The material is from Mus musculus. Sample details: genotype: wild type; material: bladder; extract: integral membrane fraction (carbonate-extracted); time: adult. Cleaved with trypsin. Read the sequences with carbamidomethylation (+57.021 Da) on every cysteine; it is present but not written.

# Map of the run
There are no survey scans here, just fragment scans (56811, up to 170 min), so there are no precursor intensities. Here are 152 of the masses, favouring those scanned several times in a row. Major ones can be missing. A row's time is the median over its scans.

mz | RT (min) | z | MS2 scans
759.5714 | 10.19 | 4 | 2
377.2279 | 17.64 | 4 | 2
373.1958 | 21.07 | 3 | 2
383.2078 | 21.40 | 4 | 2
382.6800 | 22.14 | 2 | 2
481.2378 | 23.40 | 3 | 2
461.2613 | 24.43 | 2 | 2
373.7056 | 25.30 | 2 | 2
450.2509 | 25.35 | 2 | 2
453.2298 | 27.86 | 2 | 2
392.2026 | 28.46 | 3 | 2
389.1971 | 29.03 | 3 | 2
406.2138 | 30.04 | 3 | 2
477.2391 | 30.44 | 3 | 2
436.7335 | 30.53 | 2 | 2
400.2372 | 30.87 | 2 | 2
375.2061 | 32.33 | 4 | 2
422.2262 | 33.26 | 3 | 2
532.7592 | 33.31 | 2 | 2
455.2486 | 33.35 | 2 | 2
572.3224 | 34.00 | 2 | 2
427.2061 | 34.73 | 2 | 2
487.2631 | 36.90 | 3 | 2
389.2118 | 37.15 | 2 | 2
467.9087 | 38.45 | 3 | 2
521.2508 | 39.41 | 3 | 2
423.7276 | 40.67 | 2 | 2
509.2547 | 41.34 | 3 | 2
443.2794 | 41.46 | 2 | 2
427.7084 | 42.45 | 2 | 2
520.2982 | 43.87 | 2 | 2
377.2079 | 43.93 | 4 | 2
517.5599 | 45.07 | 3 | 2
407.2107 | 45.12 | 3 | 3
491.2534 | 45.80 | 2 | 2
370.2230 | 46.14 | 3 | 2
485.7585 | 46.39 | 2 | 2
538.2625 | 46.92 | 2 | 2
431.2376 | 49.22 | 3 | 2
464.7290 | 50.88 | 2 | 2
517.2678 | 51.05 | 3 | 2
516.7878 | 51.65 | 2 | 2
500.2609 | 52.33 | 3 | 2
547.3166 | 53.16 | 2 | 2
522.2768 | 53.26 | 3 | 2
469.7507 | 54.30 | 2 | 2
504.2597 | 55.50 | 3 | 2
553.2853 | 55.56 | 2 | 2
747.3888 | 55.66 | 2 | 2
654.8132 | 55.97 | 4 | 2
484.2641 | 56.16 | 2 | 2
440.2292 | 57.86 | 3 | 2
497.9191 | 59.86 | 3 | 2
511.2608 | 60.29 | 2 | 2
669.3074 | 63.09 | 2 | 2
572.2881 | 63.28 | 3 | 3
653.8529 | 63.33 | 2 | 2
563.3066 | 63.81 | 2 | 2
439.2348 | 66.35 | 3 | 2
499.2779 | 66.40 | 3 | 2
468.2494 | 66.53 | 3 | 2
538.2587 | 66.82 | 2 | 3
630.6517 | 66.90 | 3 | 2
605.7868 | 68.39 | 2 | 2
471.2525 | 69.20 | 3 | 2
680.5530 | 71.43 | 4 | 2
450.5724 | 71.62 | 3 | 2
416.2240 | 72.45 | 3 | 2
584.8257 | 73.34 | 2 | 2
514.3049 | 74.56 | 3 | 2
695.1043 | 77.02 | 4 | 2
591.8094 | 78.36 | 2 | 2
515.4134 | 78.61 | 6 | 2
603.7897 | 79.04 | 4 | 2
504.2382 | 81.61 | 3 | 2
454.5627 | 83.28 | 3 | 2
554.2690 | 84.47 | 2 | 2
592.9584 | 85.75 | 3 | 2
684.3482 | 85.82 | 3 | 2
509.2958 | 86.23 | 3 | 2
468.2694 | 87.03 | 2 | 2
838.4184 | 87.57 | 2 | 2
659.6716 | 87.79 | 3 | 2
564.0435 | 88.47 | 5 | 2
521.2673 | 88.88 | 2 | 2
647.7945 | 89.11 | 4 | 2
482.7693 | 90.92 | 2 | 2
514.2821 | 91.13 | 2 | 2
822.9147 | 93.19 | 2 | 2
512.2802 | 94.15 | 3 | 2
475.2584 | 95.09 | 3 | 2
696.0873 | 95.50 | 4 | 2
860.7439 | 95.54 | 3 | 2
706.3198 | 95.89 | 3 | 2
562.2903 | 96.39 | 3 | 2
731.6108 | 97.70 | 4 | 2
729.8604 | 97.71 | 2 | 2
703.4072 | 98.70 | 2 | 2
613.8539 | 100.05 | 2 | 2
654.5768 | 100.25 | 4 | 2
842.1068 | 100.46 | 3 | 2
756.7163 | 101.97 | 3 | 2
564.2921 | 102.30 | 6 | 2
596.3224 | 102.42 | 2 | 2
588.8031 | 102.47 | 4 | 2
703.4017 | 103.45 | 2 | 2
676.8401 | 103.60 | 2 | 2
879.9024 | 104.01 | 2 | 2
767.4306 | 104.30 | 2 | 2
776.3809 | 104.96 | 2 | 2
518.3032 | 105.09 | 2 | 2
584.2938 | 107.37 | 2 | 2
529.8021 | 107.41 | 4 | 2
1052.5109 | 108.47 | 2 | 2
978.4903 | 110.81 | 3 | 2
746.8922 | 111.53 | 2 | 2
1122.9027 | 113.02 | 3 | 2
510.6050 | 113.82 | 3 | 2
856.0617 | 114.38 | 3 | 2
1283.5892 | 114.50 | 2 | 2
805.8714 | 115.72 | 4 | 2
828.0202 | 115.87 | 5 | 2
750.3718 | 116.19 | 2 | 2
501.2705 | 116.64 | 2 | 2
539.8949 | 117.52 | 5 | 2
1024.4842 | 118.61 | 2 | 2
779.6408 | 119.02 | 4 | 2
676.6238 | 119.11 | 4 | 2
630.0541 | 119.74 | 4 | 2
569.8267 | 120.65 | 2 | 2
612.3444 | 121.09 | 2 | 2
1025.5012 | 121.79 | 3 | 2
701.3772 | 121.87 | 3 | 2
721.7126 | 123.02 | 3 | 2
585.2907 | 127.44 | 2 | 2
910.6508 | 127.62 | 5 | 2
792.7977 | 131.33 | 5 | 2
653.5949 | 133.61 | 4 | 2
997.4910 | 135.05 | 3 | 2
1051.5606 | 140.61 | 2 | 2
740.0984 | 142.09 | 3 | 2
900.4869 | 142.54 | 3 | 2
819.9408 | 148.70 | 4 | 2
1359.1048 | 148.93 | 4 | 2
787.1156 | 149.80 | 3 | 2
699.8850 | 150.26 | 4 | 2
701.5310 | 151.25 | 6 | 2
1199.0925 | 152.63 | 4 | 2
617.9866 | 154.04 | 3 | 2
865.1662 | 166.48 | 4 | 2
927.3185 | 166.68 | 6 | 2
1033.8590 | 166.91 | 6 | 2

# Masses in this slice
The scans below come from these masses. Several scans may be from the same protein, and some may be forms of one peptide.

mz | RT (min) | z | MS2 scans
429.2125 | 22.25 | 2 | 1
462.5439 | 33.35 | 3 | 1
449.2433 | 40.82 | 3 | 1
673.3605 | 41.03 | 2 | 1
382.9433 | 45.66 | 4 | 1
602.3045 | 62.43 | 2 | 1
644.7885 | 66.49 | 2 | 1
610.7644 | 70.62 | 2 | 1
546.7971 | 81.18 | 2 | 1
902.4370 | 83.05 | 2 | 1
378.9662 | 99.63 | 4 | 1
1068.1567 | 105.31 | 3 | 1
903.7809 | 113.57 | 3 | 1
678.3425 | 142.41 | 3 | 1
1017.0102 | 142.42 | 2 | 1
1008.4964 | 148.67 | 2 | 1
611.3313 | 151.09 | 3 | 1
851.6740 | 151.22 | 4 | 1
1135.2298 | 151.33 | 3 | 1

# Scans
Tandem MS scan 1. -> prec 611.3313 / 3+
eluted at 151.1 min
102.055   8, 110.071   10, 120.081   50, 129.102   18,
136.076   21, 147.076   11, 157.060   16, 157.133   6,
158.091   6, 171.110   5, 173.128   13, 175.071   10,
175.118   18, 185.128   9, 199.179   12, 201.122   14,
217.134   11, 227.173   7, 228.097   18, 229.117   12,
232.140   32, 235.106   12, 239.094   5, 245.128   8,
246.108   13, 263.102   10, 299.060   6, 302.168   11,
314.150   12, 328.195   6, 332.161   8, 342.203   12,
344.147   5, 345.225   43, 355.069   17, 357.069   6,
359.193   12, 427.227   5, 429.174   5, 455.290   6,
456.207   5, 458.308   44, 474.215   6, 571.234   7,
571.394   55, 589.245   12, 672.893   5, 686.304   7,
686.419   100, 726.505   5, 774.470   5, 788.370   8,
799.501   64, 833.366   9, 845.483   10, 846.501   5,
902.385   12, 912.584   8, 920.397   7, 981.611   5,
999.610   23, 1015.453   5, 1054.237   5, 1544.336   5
Interpretation: SSALDDPFSILDLLLGR
P(correct): 0.99
Could also be: none found
Protein: HCLS1-associated protein X-1 (Hax1, O35387)
Ions assigned: 175.12 y1; 232.14 y2; 345.23 y3; 458.31 y4; 571.39 y5; 686.42 y6; 799.50 y7; 912.58 y8; 999.61 y9; 175.07 b2; 246.11 b3; 359.19 b4; 474.22 b5; 589.25 b6; 686.30 b7; 833.37 b8; 920.40 b9; 158.09 y1-17; 328.20 y3-17; 981.61 y9-18; 157.06 b2-18; 228.10 b3-18; 456.21 b5-18; 571.23 b6-18; 902.39 b9-18; 147.08 a2; 157.13 AL-28 internal; 173.13 SI-28 internal; 185.13 AL internal; 199.18 IL-28 internal; 201.12 SI internal; 217.13 PF-28 internal; 227.17 IL internal; 229.12 LD internal; 235.11 FS internal; 245.13 PF internal; 314.15 PFS-18 internal; 332.16 PFS internal; 342.20 ILD internal; 344.15 LDD internal; 120.08 imm(F)

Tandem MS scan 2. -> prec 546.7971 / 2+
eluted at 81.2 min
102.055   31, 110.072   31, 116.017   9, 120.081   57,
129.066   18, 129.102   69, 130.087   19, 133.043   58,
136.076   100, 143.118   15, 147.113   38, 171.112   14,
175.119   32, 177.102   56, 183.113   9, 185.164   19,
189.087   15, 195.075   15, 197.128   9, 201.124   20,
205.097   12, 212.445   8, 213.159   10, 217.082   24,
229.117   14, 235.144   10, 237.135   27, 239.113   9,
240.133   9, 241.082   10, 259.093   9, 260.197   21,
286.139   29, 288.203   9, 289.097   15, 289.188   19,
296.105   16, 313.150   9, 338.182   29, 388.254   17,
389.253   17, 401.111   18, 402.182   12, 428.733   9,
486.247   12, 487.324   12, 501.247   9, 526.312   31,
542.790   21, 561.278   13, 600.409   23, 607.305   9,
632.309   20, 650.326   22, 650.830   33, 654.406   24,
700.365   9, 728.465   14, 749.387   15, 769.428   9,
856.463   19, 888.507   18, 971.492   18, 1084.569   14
Interpretation: GFCQLVVAAK
P(correct): 0.99
Could also be: none found
Protein: Solute carrier family 12 member 6 (Slc12a6, Q924N4)
Ions assigned: 147.11 y1; 289.19 y3; 388.25 y4; 487.32 y5; 600.41 y6; 728.47 y7; 205.10 b2; 129.10 y1-18; 130.09 y1-17; 201.12 y2-17; 177.10 a2; 402.18 CQL internal; 501.25 CQLV internal; 120.08 imm(F); 133.04 imm(C(cam))
Likely co-fragmented peptide: VHTPSGAVEECYVSELDSDKHTIR, charge 5, m/z 546.66; its peaks: 175.12 y1; 237.14 b2; 288.20 y2; 338.18 b3; 389.25 y3; 526.31 y4; 650.33 b7; 654.41 y5; 769.43 y6; 856.46 y7; 971.49 y8; 1084.57 y9

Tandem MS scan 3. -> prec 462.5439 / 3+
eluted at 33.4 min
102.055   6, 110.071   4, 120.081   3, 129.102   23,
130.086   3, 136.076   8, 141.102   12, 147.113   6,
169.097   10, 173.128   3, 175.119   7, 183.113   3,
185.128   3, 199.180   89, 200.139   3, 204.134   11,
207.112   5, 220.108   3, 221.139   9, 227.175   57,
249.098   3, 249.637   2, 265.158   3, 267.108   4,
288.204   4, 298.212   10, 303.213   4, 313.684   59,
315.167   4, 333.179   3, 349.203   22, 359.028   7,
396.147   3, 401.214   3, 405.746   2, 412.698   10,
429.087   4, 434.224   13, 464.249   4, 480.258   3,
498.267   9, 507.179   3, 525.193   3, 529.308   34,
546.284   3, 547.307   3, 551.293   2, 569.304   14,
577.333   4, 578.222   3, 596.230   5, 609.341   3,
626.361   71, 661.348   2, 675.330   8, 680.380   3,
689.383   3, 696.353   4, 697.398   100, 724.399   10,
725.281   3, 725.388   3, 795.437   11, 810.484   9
Interpretation: EHEEAENITEGK
P(correct): 0.99
Could also be: none found
Protein: Solute carrier family 12 member 6 (Slc12a6, Q924N4)
Ions assigned: 147.11 y1; 204.13 y2; 333.18 y3; 434.22 y4; 547.31 y5; 661.35 y6; 267.11 b2; 396.15 b3; 525.19 b4; 596.23 b5; 129.10 y1-18; 130.09 y1-17; 315.17 y3-18; 249.10 b2-18; 507.18 b4-18; 578.22 b5-18; 102.06 a1; 110.07 imm(H)
Likely co-fragmented peptide: KAFITSTR, charge 2, m/z 462.27; its peaks: 175.12 y1; 200.14 b2; 464.25 y4; 577.33 y5; 724.40 y6; 795.44 y7

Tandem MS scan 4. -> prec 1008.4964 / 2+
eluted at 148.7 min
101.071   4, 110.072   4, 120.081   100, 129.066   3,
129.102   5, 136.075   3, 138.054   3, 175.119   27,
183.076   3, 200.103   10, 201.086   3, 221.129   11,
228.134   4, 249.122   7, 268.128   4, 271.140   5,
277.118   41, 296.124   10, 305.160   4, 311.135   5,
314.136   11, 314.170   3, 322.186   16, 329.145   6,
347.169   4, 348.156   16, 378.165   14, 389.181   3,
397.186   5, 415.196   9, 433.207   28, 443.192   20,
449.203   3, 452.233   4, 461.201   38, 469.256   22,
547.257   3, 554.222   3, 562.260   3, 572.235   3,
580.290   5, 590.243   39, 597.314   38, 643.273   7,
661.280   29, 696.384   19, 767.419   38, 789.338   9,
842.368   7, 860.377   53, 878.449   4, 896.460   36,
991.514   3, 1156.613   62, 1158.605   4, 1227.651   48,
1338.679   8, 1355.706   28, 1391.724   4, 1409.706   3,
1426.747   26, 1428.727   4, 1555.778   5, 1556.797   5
Interpretation: (-17.03)-QTTFEAQAFLEAVQFFR
P(correct): 0.99
Could also be: none found
Protein: Protein Niban 1 (Niban1, Q3UW53)
Ions assigned: 175.12 y1; 322.19 y2; 469.26 y3; 597.31 y4; 696.38 y5; 767.42 y6; 896.46 y7; 1156.61 y9; 1227.65 y10; 1355.71 y11; 1426.75 y12; 1555.78 y13; 314.14 b3; 461.20 b4; 590.24 b5; 661.28 b6; 789.34 b7; 860.38 b8; 305.16 y2-17; 452.23 y3-17; 580.29 y4-17; 878.45 y7-18; 1338.68 y11-17; 1409.71 y12-17; 296.12 b3-18; 443.19 b4-18; 572.24 b5-18; 643.27 b6-18; 842.37 b8-18; 433.21 a4; 183.08 EA-18 internal; 200.10 AQ internal; 201.09 EA internal; 221.13 TF-28 internal; 228.13 VQ internal; 249.12 TF internal; 271.14 AQA internal; 277.12 FE internal; 311.14 EAQ-18 internal; 314.17 LEA internal; 329.15 EAQ internal; 347.17 QAF internal; 348.16 FEA internal; 378.17 TFE internal; 449.20 TFEA internal; 101.07 imm(Q); 120.08 imm(F)

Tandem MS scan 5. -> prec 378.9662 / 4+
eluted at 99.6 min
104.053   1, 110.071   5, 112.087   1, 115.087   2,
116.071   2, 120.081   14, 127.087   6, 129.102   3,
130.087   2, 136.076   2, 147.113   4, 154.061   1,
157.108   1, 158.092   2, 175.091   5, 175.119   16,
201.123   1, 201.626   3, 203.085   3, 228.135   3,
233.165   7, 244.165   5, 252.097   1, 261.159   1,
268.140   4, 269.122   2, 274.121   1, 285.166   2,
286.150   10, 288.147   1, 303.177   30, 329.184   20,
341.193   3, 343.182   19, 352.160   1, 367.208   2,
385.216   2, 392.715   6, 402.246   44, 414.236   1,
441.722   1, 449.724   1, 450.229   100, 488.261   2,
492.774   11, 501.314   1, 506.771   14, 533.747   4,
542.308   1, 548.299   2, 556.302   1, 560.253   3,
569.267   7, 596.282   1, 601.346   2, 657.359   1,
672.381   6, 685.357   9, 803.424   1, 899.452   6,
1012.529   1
Interpretation: FRFPHVDLVVQR
P(correct): 0.99
Could also be: none found
Protein: Protein Niban 1 (Niban1, Q3UW53)
Ions assigned: 175.12 y1; 303.18 y2; 402.25 y3; 201.63 y3^2+; 501.31 y4; 548.30 b4; 685.36 b5; 343.18 b5^2+; 392.72 b6^2+; 899.45 b7; 450.23 b7^2+; 1012.53 b8; 506.77 b8^2+; 556.30 b9^2+; 157.11 y1-18; 158.09 y1-17; 285.17 y2-18; 286.15 y2-17; 385.22 y3-17; 657.36 a5; 228.14 VQ internal; 352.16 HVD internal; 110.07 imm(H); 112.09 imm(R-17); 120.08 imm(F)

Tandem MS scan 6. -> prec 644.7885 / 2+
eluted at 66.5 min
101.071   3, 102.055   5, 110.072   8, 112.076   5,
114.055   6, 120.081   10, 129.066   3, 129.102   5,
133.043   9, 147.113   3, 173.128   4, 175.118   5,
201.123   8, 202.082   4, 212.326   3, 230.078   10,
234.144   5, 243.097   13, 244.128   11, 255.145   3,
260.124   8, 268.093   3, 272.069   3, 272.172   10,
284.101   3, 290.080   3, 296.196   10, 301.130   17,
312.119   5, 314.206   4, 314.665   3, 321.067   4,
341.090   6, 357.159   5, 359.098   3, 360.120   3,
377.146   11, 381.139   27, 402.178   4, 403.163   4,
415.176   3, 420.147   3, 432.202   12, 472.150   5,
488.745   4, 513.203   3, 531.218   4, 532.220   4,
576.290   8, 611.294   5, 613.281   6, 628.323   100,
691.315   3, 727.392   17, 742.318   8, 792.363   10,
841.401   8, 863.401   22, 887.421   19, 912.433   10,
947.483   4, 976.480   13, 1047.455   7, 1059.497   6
Interpretation: NDFAVESYESK
P(correct): 0.99
Could also be: none found
Protein: Protein Niban 1 (Niban1, Q3UW53)
Ions assigned: 147.11 y1; 234.14 y2; 613.28 y5; 742.32 y6; 841.40 y7; 912.43 y8; 1059.50 y9; 230.08 b2; 377.15 b3; 129.10 y1-18; 360.12 b3-17; 202.08 a2; 102.06 imm(E); 120.08 imm(F)
Likely co-fragmented peptide: LSIIATDHTYR, charge 2, m/z 645.35; its peaks: 175.12 y1; 201.12 b2; 314.21 b3; 576.29 y4; 691.32 y5; 792.36 y6; 863.40 y7; 976.48 y8

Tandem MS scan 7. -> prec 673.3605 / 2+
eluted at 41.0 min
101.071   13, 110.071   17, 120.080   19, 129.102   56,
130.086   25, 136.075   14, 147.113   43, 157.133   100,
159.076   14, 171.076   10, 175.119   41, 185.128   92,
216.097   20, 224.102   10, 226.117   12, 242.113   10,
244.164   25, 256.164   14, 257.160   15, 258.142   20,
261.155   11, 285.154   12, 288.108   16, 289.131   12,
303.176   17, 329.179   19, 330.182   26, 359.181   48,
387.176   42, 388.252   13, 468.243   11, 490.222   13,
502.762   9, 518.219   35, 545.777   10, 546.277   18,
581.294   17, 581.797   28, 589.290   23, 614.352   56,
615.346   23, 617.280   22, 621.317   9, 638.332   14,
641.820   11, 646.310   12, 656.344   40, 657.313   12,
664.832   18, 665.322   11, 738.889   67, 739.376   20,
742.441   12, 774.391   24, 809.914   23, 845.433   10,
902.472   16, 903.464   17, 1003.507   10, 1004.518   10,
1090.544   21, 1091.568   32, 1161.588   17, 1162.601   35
Interpretation: ALASTCKPELQK
P(correct): 0.99
Could also be: none found
Protein: Protein Niban 1 (Niban1, Q3UW53)
Ions assigned: 147.11 y1; 388.25 y3; 614.35 y5; 742.44 y6; 902.47 y7; 1003.51 y8; 1090.54 y9; 545.78 y9^2+; 1161.59 y10; 581.29 y10^2+; 185.13 b2; 256.16 b3; 129.10 y1-18; 130.09 y1-17; 257.16 y2-18; 258.14 y2-17; 157.13 a2; 664.83 precursor-17^2+; 468.24 PELQ internal; 101.07 imm(Q); 1004.52 y8 13C

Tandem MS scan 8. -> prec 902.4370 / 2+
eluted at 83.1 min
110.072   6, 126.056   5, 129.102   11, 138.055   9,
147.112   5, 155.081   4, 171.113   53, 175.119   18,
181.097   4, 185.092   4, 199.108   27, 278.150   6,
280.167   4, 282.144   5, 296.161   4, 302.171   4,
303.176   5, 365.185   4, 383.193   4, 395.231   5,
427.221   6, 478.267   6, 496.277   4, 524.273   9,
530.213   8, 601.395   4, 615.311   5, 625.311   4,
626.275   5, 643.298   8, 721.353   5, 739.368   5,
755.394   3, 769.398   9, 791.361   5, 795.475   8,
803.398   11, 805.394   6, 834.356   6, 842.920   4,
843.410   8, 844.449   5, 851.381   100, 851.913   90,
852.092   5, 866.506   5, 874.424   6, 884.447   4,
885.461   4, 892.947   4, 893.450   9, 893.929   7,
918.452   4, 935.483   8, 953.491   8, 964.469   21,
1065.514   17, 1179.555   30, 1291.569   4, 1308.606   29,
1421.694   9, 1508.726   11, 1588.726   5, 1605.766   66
Interpretation: TPPSLENTLPQCYQR
P(correct): 0.99
Could also be: none found
Protein: Zinc transporter 7 (Slc30a7, Q9JKN1)
Ions assigned: 175.12 y1; 303.18 y2; 626.28 y4; 851.38 y6; 964.47 y7; 1065.51 y8; 1179.56 y9; 1308.61 y10; 1421.69 y11; 1508.73 y12; 1605.77 y13; 803.40 y13^2+; 851.91 y14^2+; 199.11 b2; 296.16 b3; 383.19 b4; 496.28 b5; 625.31 b6; 739.37 b7; 953.49 b9; 834.36 y6-17; 1291.57 y10-17; 1588.73 y13-17; 842.92 y14-18^2+; 843.41 y14-17^2+; 181.10 b2-18; 278.15 b3-18; 365.19 b4-18; 478.27 b5-18; 721.35 b7-18; 935.48 b9-18; 171.11 a2; 893.93 precursor-17^2+; 185.09 PS internal; 282.14 PPS internal; 395.23 PPSL internal; 427.22 PSLE internal; 524.27 PPSLE internal

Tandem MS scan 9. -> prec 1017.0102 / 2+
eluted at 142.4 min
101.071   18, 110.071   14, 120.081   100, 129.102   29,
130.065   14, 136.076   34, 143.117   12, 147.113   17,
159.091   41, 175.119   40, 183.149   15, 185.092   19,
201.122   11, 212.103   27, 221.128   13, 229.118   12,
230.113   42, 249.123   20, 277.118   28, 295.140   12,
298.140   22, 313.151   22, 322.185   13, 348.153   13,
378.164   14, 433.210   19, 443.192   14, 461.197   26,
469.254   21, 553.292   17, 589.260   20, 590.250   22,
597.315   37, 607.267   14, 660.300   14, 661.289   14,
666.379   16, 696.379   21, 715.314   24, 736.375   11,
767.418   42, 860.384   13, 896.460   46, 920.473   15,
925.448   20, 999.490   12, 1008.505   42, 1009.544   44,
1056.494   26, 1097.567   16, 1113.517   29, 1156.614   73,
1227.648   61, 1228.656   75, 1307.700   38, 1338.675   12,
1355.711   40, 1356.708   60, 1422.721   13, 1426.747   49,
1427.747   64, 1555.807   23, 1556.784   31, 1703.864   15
Relative to scan 4, this peptide measures about 17.03 Da heavier. The peaks in common include that scan's y4, y5, y6, y7, y9, y10, y11 and y12. Moved by the same mass: that scan's b5 to 607.27.
Interpretation: QTTFEAQAFLEAVQFFR
P(correct): 0.99
Could also be: none found
Protein: Protein Niban 1 (Niban1, Q3UW53)
Ions assigned: 175.12 y1; 322.19 y2; 469.25 y3; 597.32 y4; 696.38 y5; 767.42 y6; 896.46 y7; 1009.54 y8; 1156.61 y9; 1227.65 y10; 1355.71 y11; 1426.75 y12; 230.11 b2; 607.27 b5; 1338.68 y11-17; 212.10 b2-18; 313.15 b3-18; 461.20 b4-17; 589.26 b5-18; 590.25 b5-17; 660.30 b6-18; 661.29 b6-17; 860.38 b8-17; 101.07 a1; 1008.51 precursor-17^2+; 221.13 TF-28 internal; 249.12 TF internal; 277.12 FE internal; 348.15 FEA internal; 378.16 TFE internal; 120.08 imm(F); 1228.66 y10 13C; 1356.71 y11 13C; 1427.75 y12 13C
Likely co-fragmented peptide: ERWENPLMGWASTADPLSNMVLTFSAK, charge 3, m/z 1017.83; its peaks: 147.11 y1; 666.38 y6; 715.31 b5; 925.45 b7; 1056.49 b8; 1097.57 y10; 1113.52 b9; 1307.70 y12; 1422.72 y13

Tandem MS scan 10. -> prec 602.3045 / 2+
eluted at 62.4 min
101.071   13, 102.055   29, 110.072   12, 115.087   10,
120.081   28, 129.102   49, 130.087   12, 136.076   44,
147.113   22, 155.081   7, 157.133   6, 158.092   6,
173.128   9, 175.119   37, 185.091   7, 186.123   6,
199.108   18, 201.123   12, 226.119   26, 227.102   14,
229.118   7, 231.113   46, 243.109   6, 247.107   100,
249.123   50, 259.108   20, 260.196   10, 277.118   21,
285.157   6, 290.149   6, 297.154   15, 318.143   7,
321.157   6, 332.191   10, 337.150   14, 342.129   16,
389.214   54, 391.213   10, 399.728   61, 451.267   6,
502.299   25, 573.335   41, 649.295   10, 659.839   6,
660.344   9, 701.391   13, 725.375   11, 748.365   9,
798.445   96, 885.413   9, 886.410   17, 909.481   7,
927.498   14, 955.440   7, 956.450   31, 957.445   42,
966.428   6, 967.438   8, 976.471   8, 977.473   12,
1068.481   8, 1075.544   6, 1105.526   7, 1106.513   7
Interpretation: EFEPQAIGGGAK
P(correct): 0.99
Could also be: none found
Protein: Sec1 family domain-containing protein 2 (Scfd2, Q8BTY8)
Ions assigned: 147.11 y1; 332.19 y4; 389.21 y5; 502.30 y6; 573.34 y7; 701.39 y8; 798.45 y9; 399.73 y9^2+; 927.50 y10; 277.12 b2; 129.10 y1-18; 130.09 y1-17; 201.12 y2-17; 391.21 y9-17^2+; 909.48 y10-18; 259.11 b2-18; 102.06 a1; 249.12 a2; 199.11 EP-28 internal; 226.12 PQ internal; 227.10 EP internal; 243.11 GGGA internal; 285.16 IGGG internal; 297.15 PQA internal; 101.07 imm(Q); 120.08 imm(F)

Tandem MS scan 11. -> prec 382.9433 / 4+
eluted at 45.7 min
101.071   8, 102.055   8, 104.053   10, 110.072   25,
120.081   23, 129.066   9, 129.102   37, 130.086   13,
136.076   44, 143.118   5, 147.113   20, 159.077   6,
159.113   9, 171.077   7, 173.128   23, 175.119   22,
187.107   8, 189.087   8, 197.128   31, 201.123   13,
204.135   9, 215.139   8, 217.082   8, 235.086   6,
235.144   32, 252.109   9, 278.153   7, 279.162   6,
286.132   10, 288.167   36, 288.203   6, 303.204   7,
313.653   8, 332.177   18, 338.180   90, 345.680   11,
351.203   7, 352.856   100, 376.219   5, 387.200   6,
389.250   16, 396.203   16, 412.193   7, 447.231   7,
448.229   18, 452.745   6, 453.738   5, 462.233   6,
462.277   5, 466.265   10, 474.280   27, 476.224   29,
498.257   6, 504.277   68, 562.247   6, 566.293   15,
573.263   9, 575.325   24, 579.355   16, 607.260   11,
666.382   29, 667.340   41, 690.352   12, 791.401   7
Interpretation: ELNHMLTDTGNRK
P(correct): 0.99
Could also be: none found
Protein: Protein S100-A16 (S100a16, Q9D708)
Ions assigned: 147.11 y1; 474.28 y4; 575.33 y5; 288.17 y5^2+; 690.35 y6; 345.68 y6^2+; 791.40 y7; 396.20 y7^2+; 452.75 y8^2+; 129.10 y1-18; 130.09 y1-17; 279.16 y5-18^2+; 387.20 y7-18^2+; 476.22 b4-18; 607.26 b5-18; 102.06 a1; 215.14 a2; 104.05 imm(M); 110.07 imm(H)

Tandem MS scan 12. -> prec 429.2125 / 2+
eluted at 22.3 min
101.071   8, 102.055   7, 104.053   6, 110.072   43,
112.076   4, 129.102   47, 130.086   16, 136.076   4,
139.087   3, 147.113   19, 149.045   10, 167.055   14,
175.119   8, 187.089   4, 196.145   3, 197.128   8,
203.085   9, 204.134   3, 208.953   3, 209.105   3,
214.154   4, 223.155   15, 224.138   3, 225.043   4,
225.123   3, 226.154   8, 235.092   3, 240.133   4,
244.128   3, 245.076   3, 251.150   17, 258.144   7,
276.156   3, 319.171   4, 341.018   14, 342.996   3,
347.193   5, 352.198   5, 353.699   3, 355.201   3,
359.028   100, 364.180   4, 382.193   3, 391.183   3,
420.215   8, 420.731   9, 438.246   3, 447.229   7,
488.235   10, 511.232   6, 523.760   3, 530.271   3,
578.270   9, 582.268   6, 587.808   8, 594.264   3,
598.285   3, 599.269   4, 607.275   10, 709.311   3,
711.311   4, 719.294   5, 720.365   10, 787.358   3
Interpretation: HLMEAEK
P(correct): 0.99
Could also be: none found
Protein: Solute carrier family 12 member 6 (Slc12a6, Q924N4)
Ions assigned: 147.11 y1; 276.16 y2; 347.19 y3; 607.28 y5; 720.37 y6; 251.15 b2; 382.19 b3; 511.23 b4; 582.27 b5; 711.31 b6; 129.10 y1-18; 130.09 y1-17; 258.14 y2-18; 364.18 b3-18; 223.16 a2; 102.06 imm(E); 104.05 imm(M); 110.07 imm(H)

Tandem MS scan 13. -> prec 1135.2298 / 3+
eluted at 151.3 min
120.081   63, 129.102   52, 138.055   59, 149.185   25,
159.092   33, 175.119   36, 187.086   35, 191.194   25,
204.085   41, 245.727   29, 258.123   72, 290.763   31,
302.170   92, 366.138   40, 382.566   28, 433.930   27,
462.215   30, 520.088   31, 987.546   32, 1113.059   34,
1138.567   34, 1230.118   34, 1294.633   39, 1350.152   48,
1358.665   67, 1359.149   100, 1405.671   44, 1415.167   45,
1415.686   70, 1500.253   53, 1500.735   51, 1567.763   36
Interpretation: AWFGLLEEAYNLVQHQVSEGLNALKEECR
P(correct): 0.90
Could also be: none found
Protein: Protein Niban 1 (Niban1, Q3UW53)
Ions assigned: 175.12 y1; 1405.67 y12; 1358.67 y23^2+; 1415.17 y24^2+; 1500.25 y26^2+; 258.12 b2; 462.22 b4; 1294.63 b11; 1350.15 y23-17^2+; 120.08 imm(F); 159.09 imm(W)

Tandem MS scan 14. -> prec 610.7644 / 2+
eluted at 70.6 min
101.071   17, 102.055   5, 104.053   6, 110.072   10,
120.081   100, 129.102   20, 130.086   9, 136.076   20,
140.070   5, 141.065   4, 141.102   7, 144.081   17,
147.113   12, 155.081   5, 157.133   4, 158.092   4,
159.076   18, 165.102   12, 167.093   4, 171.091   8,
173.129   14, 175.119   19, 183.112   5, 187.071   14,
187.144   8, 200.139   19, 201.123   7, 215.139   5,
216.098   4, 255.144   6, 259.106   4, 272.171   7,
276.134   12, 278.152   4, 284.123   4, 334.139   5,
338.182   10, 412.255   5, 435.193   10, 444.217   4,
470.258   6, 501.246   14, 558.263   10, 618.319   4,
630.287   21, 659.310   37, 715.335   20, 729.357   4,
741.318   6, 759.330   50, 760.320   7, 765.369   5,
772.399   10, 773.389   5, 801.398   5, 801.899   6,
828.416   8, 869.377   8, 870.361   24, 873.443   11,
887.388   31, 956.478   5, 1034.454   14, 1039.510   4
Interpretation: DAFQEEYYR
P(correct): 0.99
Could also be: none found
Protein: 1-acyl-sn-glycerol-3-phosphate acyltransferase delta (Agpat4, Q8K4X7)
Ions assigned: 175.12 y1; 338.18 y2; 501.25 y3; 630.29 y4; 759.33 y5; 887.39 y6; 1034.45 y7; 187.07 b2; 334.14 b3; 158.09 y1-17; 741.32 y5-18; 869.38 y6-18; 870.36 y6-17; 435.19 y6-18^2+; 159.08 a2; 276.13 FQ internal; 101.07 imm(Q); 102.06 imm(E); 120.08 imm(F); 136.08 imm(Y)

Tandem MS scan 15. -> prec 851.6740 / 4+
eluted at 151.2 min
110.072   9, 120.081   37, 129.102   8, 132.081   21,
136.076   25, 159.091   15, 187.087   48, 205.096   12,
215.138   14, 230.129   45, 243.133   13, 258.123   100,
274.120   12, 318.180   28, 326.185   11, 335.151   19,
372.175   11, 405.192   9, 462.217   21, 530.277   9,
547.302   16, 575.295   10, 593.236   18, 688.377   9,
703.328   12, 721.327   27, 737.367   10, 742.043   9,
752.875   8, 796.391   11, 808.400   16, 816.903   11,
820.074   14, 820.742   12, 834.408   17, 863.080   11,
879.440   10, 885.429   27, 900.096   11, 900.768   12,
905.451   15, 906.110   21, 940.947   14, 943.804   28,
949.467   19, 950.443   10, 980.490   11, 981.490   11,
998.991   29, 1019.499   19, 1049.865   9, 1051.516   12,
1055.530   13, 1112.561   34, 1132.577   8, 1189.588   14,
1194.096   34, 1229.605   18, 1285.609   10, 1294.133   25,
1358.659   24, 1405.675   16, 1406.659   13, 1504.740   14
Same neutral mass as scan 13, at another charge and at about the same time. Recurring here: scan 13's b2, b4, y12 and y23^2+.
Interpretation: AWFGLLEEAYNLVQHQVSEGLNALKEECR
P(correct): 0.99
Could also be: none found
Protein: Protein Niban 1 (Niban1, Q3UW53)
Ions assigned: 335.15 y2; 593.24 y4; 721.33 y5; 834.41 y6; 905.45 y7; 1019.50 y8; 1132.58 y9; 1189.59 y10; 1405.68 y12; 703.33 y12^2+; 1504.74 y13; 752.88 y13^2+; 816.90 y14^2+; 885.43 y15^2+; 949.47 y16^2+; 998.99 y17^2+; 1055.53 y18^2+; 1112.56 y19^2+; 742.04 y19^3+; 1194.10 y20^2+; 796.39 y20^3+; 1229.61 y21^2+; 820.07 y21^3+; 1294.13 y22^2+; 863.08 y22^3+; 1358.66 y23^2+; 906.11 y23^3+; 943.80 y24^3+; 981.49 y25^3+; 258.12 b2; 405.19 b3; 462.22 b4; 575.30 b5; 688.38 b6; 808.40 y14-17^2+; 940.95 y16-17^2+; 1285.61 y22-17^2+; 1406.66 y24-17^2+; 230.13 a2; 547.30 a5; 205.10 FG internal; 215.14 LE-28 internal; 243.13 LE internal; 318.18 FGL internal; 372.18 LEE internal; 110.07 imm(H); 120.08 imm(F); 136.08 imm(Y); 159.09 imm(W)

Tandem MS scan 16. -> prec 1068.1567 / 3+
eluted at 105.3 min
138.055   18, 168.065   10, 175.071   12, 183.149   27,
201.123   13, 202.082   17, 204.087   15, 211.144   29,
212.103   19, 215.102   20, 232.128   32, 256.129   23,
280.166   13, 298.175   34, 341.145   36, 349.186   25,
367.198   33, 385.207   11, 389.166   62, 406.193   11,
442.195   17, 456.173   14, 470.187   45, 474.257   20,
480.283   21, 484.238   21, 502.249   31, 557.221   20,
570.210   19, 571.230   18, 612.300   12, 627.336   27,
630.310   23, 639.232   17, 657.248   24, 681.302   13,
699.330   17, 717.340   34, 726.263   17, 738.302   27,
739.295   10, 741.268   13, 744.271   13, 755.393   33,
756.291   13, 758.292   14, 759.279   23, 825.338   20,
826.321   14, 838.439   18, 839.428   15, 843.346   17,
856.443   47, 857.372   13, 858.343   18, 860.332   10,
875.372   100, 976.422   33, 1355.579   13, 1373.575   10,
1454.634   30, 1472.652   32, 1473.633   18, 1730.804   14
Interpretation: SSVDIQSPEGGDNSVPLSSIEQTPNEESSNV
P(correct): 0.90
Could also be: none found
Protein: Glycophorin-A (Gypa, P14220)
Ions assigned: 232.13 y2; 406.19 y4; 875.37 y8; 976.42 y9; 1730.80 y16; 175.07 b2; 389.17 b4; 502.25 b5; 630.31 b6; 717.34 b7; 1373.58 b14; 1472.65 b15; 215.10 y2-17; 857.37 y8-18; 858.34 y8-17; 256.13 b3-18; 484.24 b5-18; 612.30 b6-18; 699.33 b7-18; 1355.58 b14-18; 1454.63 b15-18; 474.26 a5; 280.17 PLS-18 internal; 298.18 PLS internal; 341.15 PNE internal; 385.21 PLSS internal; 442.20 QSPE internal; 456.17 PEGGD internal; 470.19 PNEE internal; 557.22 PNEES internal; 627.34 PLSSIE internal

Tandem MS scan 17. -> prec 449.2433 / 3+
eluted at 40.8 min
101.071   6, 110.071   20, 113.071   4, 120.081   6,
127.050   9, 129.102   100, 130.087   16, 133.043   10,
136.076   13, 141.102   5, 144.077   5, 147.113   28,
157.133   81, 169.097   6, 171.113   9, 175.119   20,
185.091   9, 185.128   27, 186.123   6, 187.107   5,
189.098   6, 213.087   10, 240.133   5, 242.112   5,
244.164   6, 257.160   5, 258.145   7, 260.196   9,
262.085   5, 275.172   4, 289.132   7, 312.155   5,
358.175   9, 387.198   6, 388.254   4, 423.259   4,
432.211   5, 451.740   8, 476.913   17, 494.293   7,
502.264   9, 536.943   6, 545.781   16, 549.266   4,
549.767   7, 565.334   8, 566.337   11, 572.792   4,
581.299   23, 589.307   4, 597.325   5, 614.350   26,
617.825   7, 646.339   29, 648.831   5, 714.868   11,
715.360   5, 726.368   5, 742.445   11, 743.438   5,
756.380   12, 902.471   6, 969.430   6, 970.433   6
The same neutral mass as scan 7, at another charge and at about the same time. Shared peaks include that scan's b2, y1, y3, y5, y6, y7, y9^2+ and y10^2+.
Interpretation: ALASTCKPELQK
P(correct): 0.99
Could also be: none found
Protein: Protein Niban 1 (Niban1, Q3UW53)
Ions assigned: 147.11 y1; 275.17 y2; 388.25 y3; 614.35 y5; 742.45 y6; 902.47 y7; 451.74 y7^2+; 502.26 y8^2+; 545.78 y9^2+; 581.30 y10^2+; 185.13 b2; 129.10 y1-18; 130.09 y1-17; 257.16 y2-18; 258.15 y2-17; 597.33 y5-17; 572.79 y10-17^2+; 358.18 b7-17^2+; 157.13 a2; 101.07 imm(Q); 133.04 imm(C(cam))

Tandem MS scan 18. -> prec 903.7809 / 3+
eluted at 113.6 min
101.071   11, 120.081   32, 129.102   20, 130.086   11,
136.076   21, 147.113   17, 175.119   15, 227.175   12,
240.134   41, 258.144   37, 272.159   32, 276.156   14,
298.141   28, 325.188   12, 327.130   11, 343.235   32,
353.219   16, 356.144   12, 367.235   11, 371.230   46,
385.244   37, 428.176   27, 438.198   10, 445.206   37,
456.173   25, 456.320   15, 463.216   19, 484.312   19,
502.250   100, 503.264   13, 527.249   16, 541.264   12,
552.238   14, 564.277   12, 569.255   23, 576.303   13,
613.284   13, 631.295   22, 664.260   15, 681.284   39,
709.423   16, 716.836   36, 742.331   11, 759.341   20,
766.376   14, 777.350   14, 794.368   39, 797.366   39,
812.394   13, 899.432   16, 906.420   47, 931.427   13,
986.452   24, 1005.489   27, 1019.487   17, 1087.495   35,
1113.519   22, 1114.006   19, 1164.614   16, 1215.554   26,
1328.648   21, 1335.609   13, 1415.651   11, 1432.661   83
Interpretation: VSAILPGAPDNELPSNEVFQEPEEK
P(correct): 0.99
Could also be: none found
Protein: Protein Niban 1 (Niban1, Q3UW53)
Ions assigned: 147.11 y1; 276.16 y2; 502.25 y4; 631.30 y5; 906.42 y7; 1005.49 y8; 1335.61 y11; 1432.66 y12; 716.84 y12^2+; 1113.52 y20^2+; 258.14 b3; 371.23 b4; 484.31 b5; 709.42 b8; 129.10 y1-18; 130.09 y1-17; 613.28 y5-18; 742.33 y6-17; 445.21 y7-17^2+; 1415.65 y12-17; 240.13 b3-18; 353.22 b4-18; 343.24 a4; 456.32 a5; 227.18 IL internal; 272.16 SAI internal; 327.13 PDN internal; 356.14 EPE internal; 385.24 SAIL internal; 428.18 PSNE internal; 438.20 PGAPD internal; 456.17 PDNE internal; 527.25 PSNEV internal; 552.24 PGAPDN internal; 569.26 PDNEL internal; 101.07 imm(Q); 120.08 imm(F)

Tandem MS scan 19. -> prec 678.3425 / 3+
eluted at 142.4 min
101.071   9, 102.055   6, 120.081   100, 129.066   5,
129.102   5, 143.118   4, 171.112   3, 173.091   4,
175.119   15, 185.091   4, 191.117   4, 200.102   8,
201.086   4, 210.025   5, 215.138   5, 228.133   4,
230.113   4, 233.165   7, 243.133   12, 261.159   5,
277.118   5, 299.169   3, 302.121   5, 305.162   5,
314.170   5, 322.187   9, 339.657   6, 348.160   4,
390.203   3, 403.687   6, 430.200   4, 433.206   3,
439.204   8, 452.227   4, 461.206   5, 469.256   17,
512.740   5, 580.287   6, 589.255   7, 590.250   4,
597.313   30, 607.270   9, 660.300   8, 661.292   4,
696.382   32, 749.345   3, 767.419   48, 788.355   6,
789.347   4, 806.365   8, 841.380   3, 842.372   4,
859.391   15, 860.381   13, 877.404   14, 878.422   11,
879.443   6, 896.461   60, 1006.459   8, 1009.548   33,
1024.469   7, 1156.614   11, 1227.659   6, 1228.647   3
Same neutral mass as scan 9, in a different charge state and at about the same time. Recurring here: scan 9's y3, y4, y5, y6, y7, y8, y9 and y10.
Interpretation: QTTFEAQAFLEAVQFFR
P(correct): 0.99
Could also be: none found
Protein: Protein Niban 1 (Niban1, Q3UW53)
Ions assigned: 175.12 y1; 322.19 y2; 469.26 y3; 597.31 y4; 696.38 y5; 767.42 y6; 896.46 y7; 1009.55 y8; 1156.61 y9; 1227.66 y10; 230.11 b2; 607.27 b5; 806.37 b7; 877.40 b8; 1024.47 b9; 305.16 y2-17; 452.23 y3-17; 580.29 y4-17; 879.44 y7-17; 461.21 b4-17; 589.26 b5-18; 590.25 b5-17; 660.30 b6-18; 788.36 b7-18; 789.35 b7-17; 859.39 b8-18; 860.38 b8-17; 1006.46 b9-18; 101.07 a1; 143.12 AV-28 internal; 171.11 AV internal; 173.09 EA-28 internal; 200.10 AQ internal; 201.09 EA internal; 215.14 LE-28 internal; 228.13 VQ internal; 233.17 FL-28 internal; 243.13 LE internal; 261.16 FL internal; 277.12 FE internal; 299.17 AVQ internal; 314.17 LEA internal; 390.20 FLE internal; 102.06 imm(E); 120.08 imm(F)

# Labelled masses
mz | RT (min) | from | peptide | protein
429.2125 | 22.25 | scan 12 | HLMEAEK | Slc12a6
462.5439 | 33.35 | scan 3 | EHEEAENITEGK | Slc12a6
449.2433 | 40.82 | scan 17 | ALASTCKPELQK | Niban1
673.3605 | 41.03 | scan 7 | ALASTCKPELQK | Niban1
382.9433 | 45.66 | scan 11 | ELNHMLTDTGNRK | S100a16
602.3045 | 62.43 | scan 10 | EFEPQAIGGGAK | Scfd2
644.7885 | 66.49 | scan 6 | NDFAVESYESK | Niban1
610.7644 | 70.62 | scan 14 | DAFQEEYYR | Agpat4
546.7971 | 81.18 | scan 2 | GFCQLVVAAK | Slc12a6
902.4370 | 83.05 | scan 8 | TPPSLENTLPQCYQR | Slc30a7
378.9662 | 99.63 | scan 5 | FRFPHVDLVVQR | Niban1
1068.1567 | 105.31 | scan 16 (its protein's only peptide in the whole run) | SSVDIQSPEGGDNSVPLSSIEQTPNEESSNV | Gypa (rests on one peptide)
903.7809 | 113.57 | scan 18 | VSAILPGAPDNELPSNEVFQEPEEK | Niban1
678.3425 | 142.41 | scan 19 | QTTFEAQAFLEAVQFFR | Niban1
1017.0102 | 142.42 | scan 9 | QTTFEAQAFLEAVQFFR | Niban1
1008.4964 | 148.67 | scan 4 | (-17.03)-QTTFEAQAFLEAVQFFR | Niban1
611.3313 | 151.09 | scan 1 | SSALDDPFSILDLLLGR | Hax1
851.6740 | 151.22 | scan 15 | AWFGLLEEAYNLVQHQVSEGLNALKEECR | Niban1
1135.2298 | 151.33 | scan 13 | AWFGLLEEAYNLVQHQVSEGLNALKEECR | Niban1

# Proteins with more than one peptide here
- Scans 2, 3 and 12: 3 peptides of Solute carrier family 12 member 6 (Slc12a6, Q924N4). These scans cover residues 165-176, 816-822 and 825-834 of its 1150 residues.
- Scans 4, 5, 6, 7, 9, 13, 15, 17, 18 and 19: 6 peptides of Protein Niban 1 (Niban1, Q3UW53). These scans cover residues 95-105, 204-220, 270-298, 426-437, 510-521 and 600-624 of its 926 residues.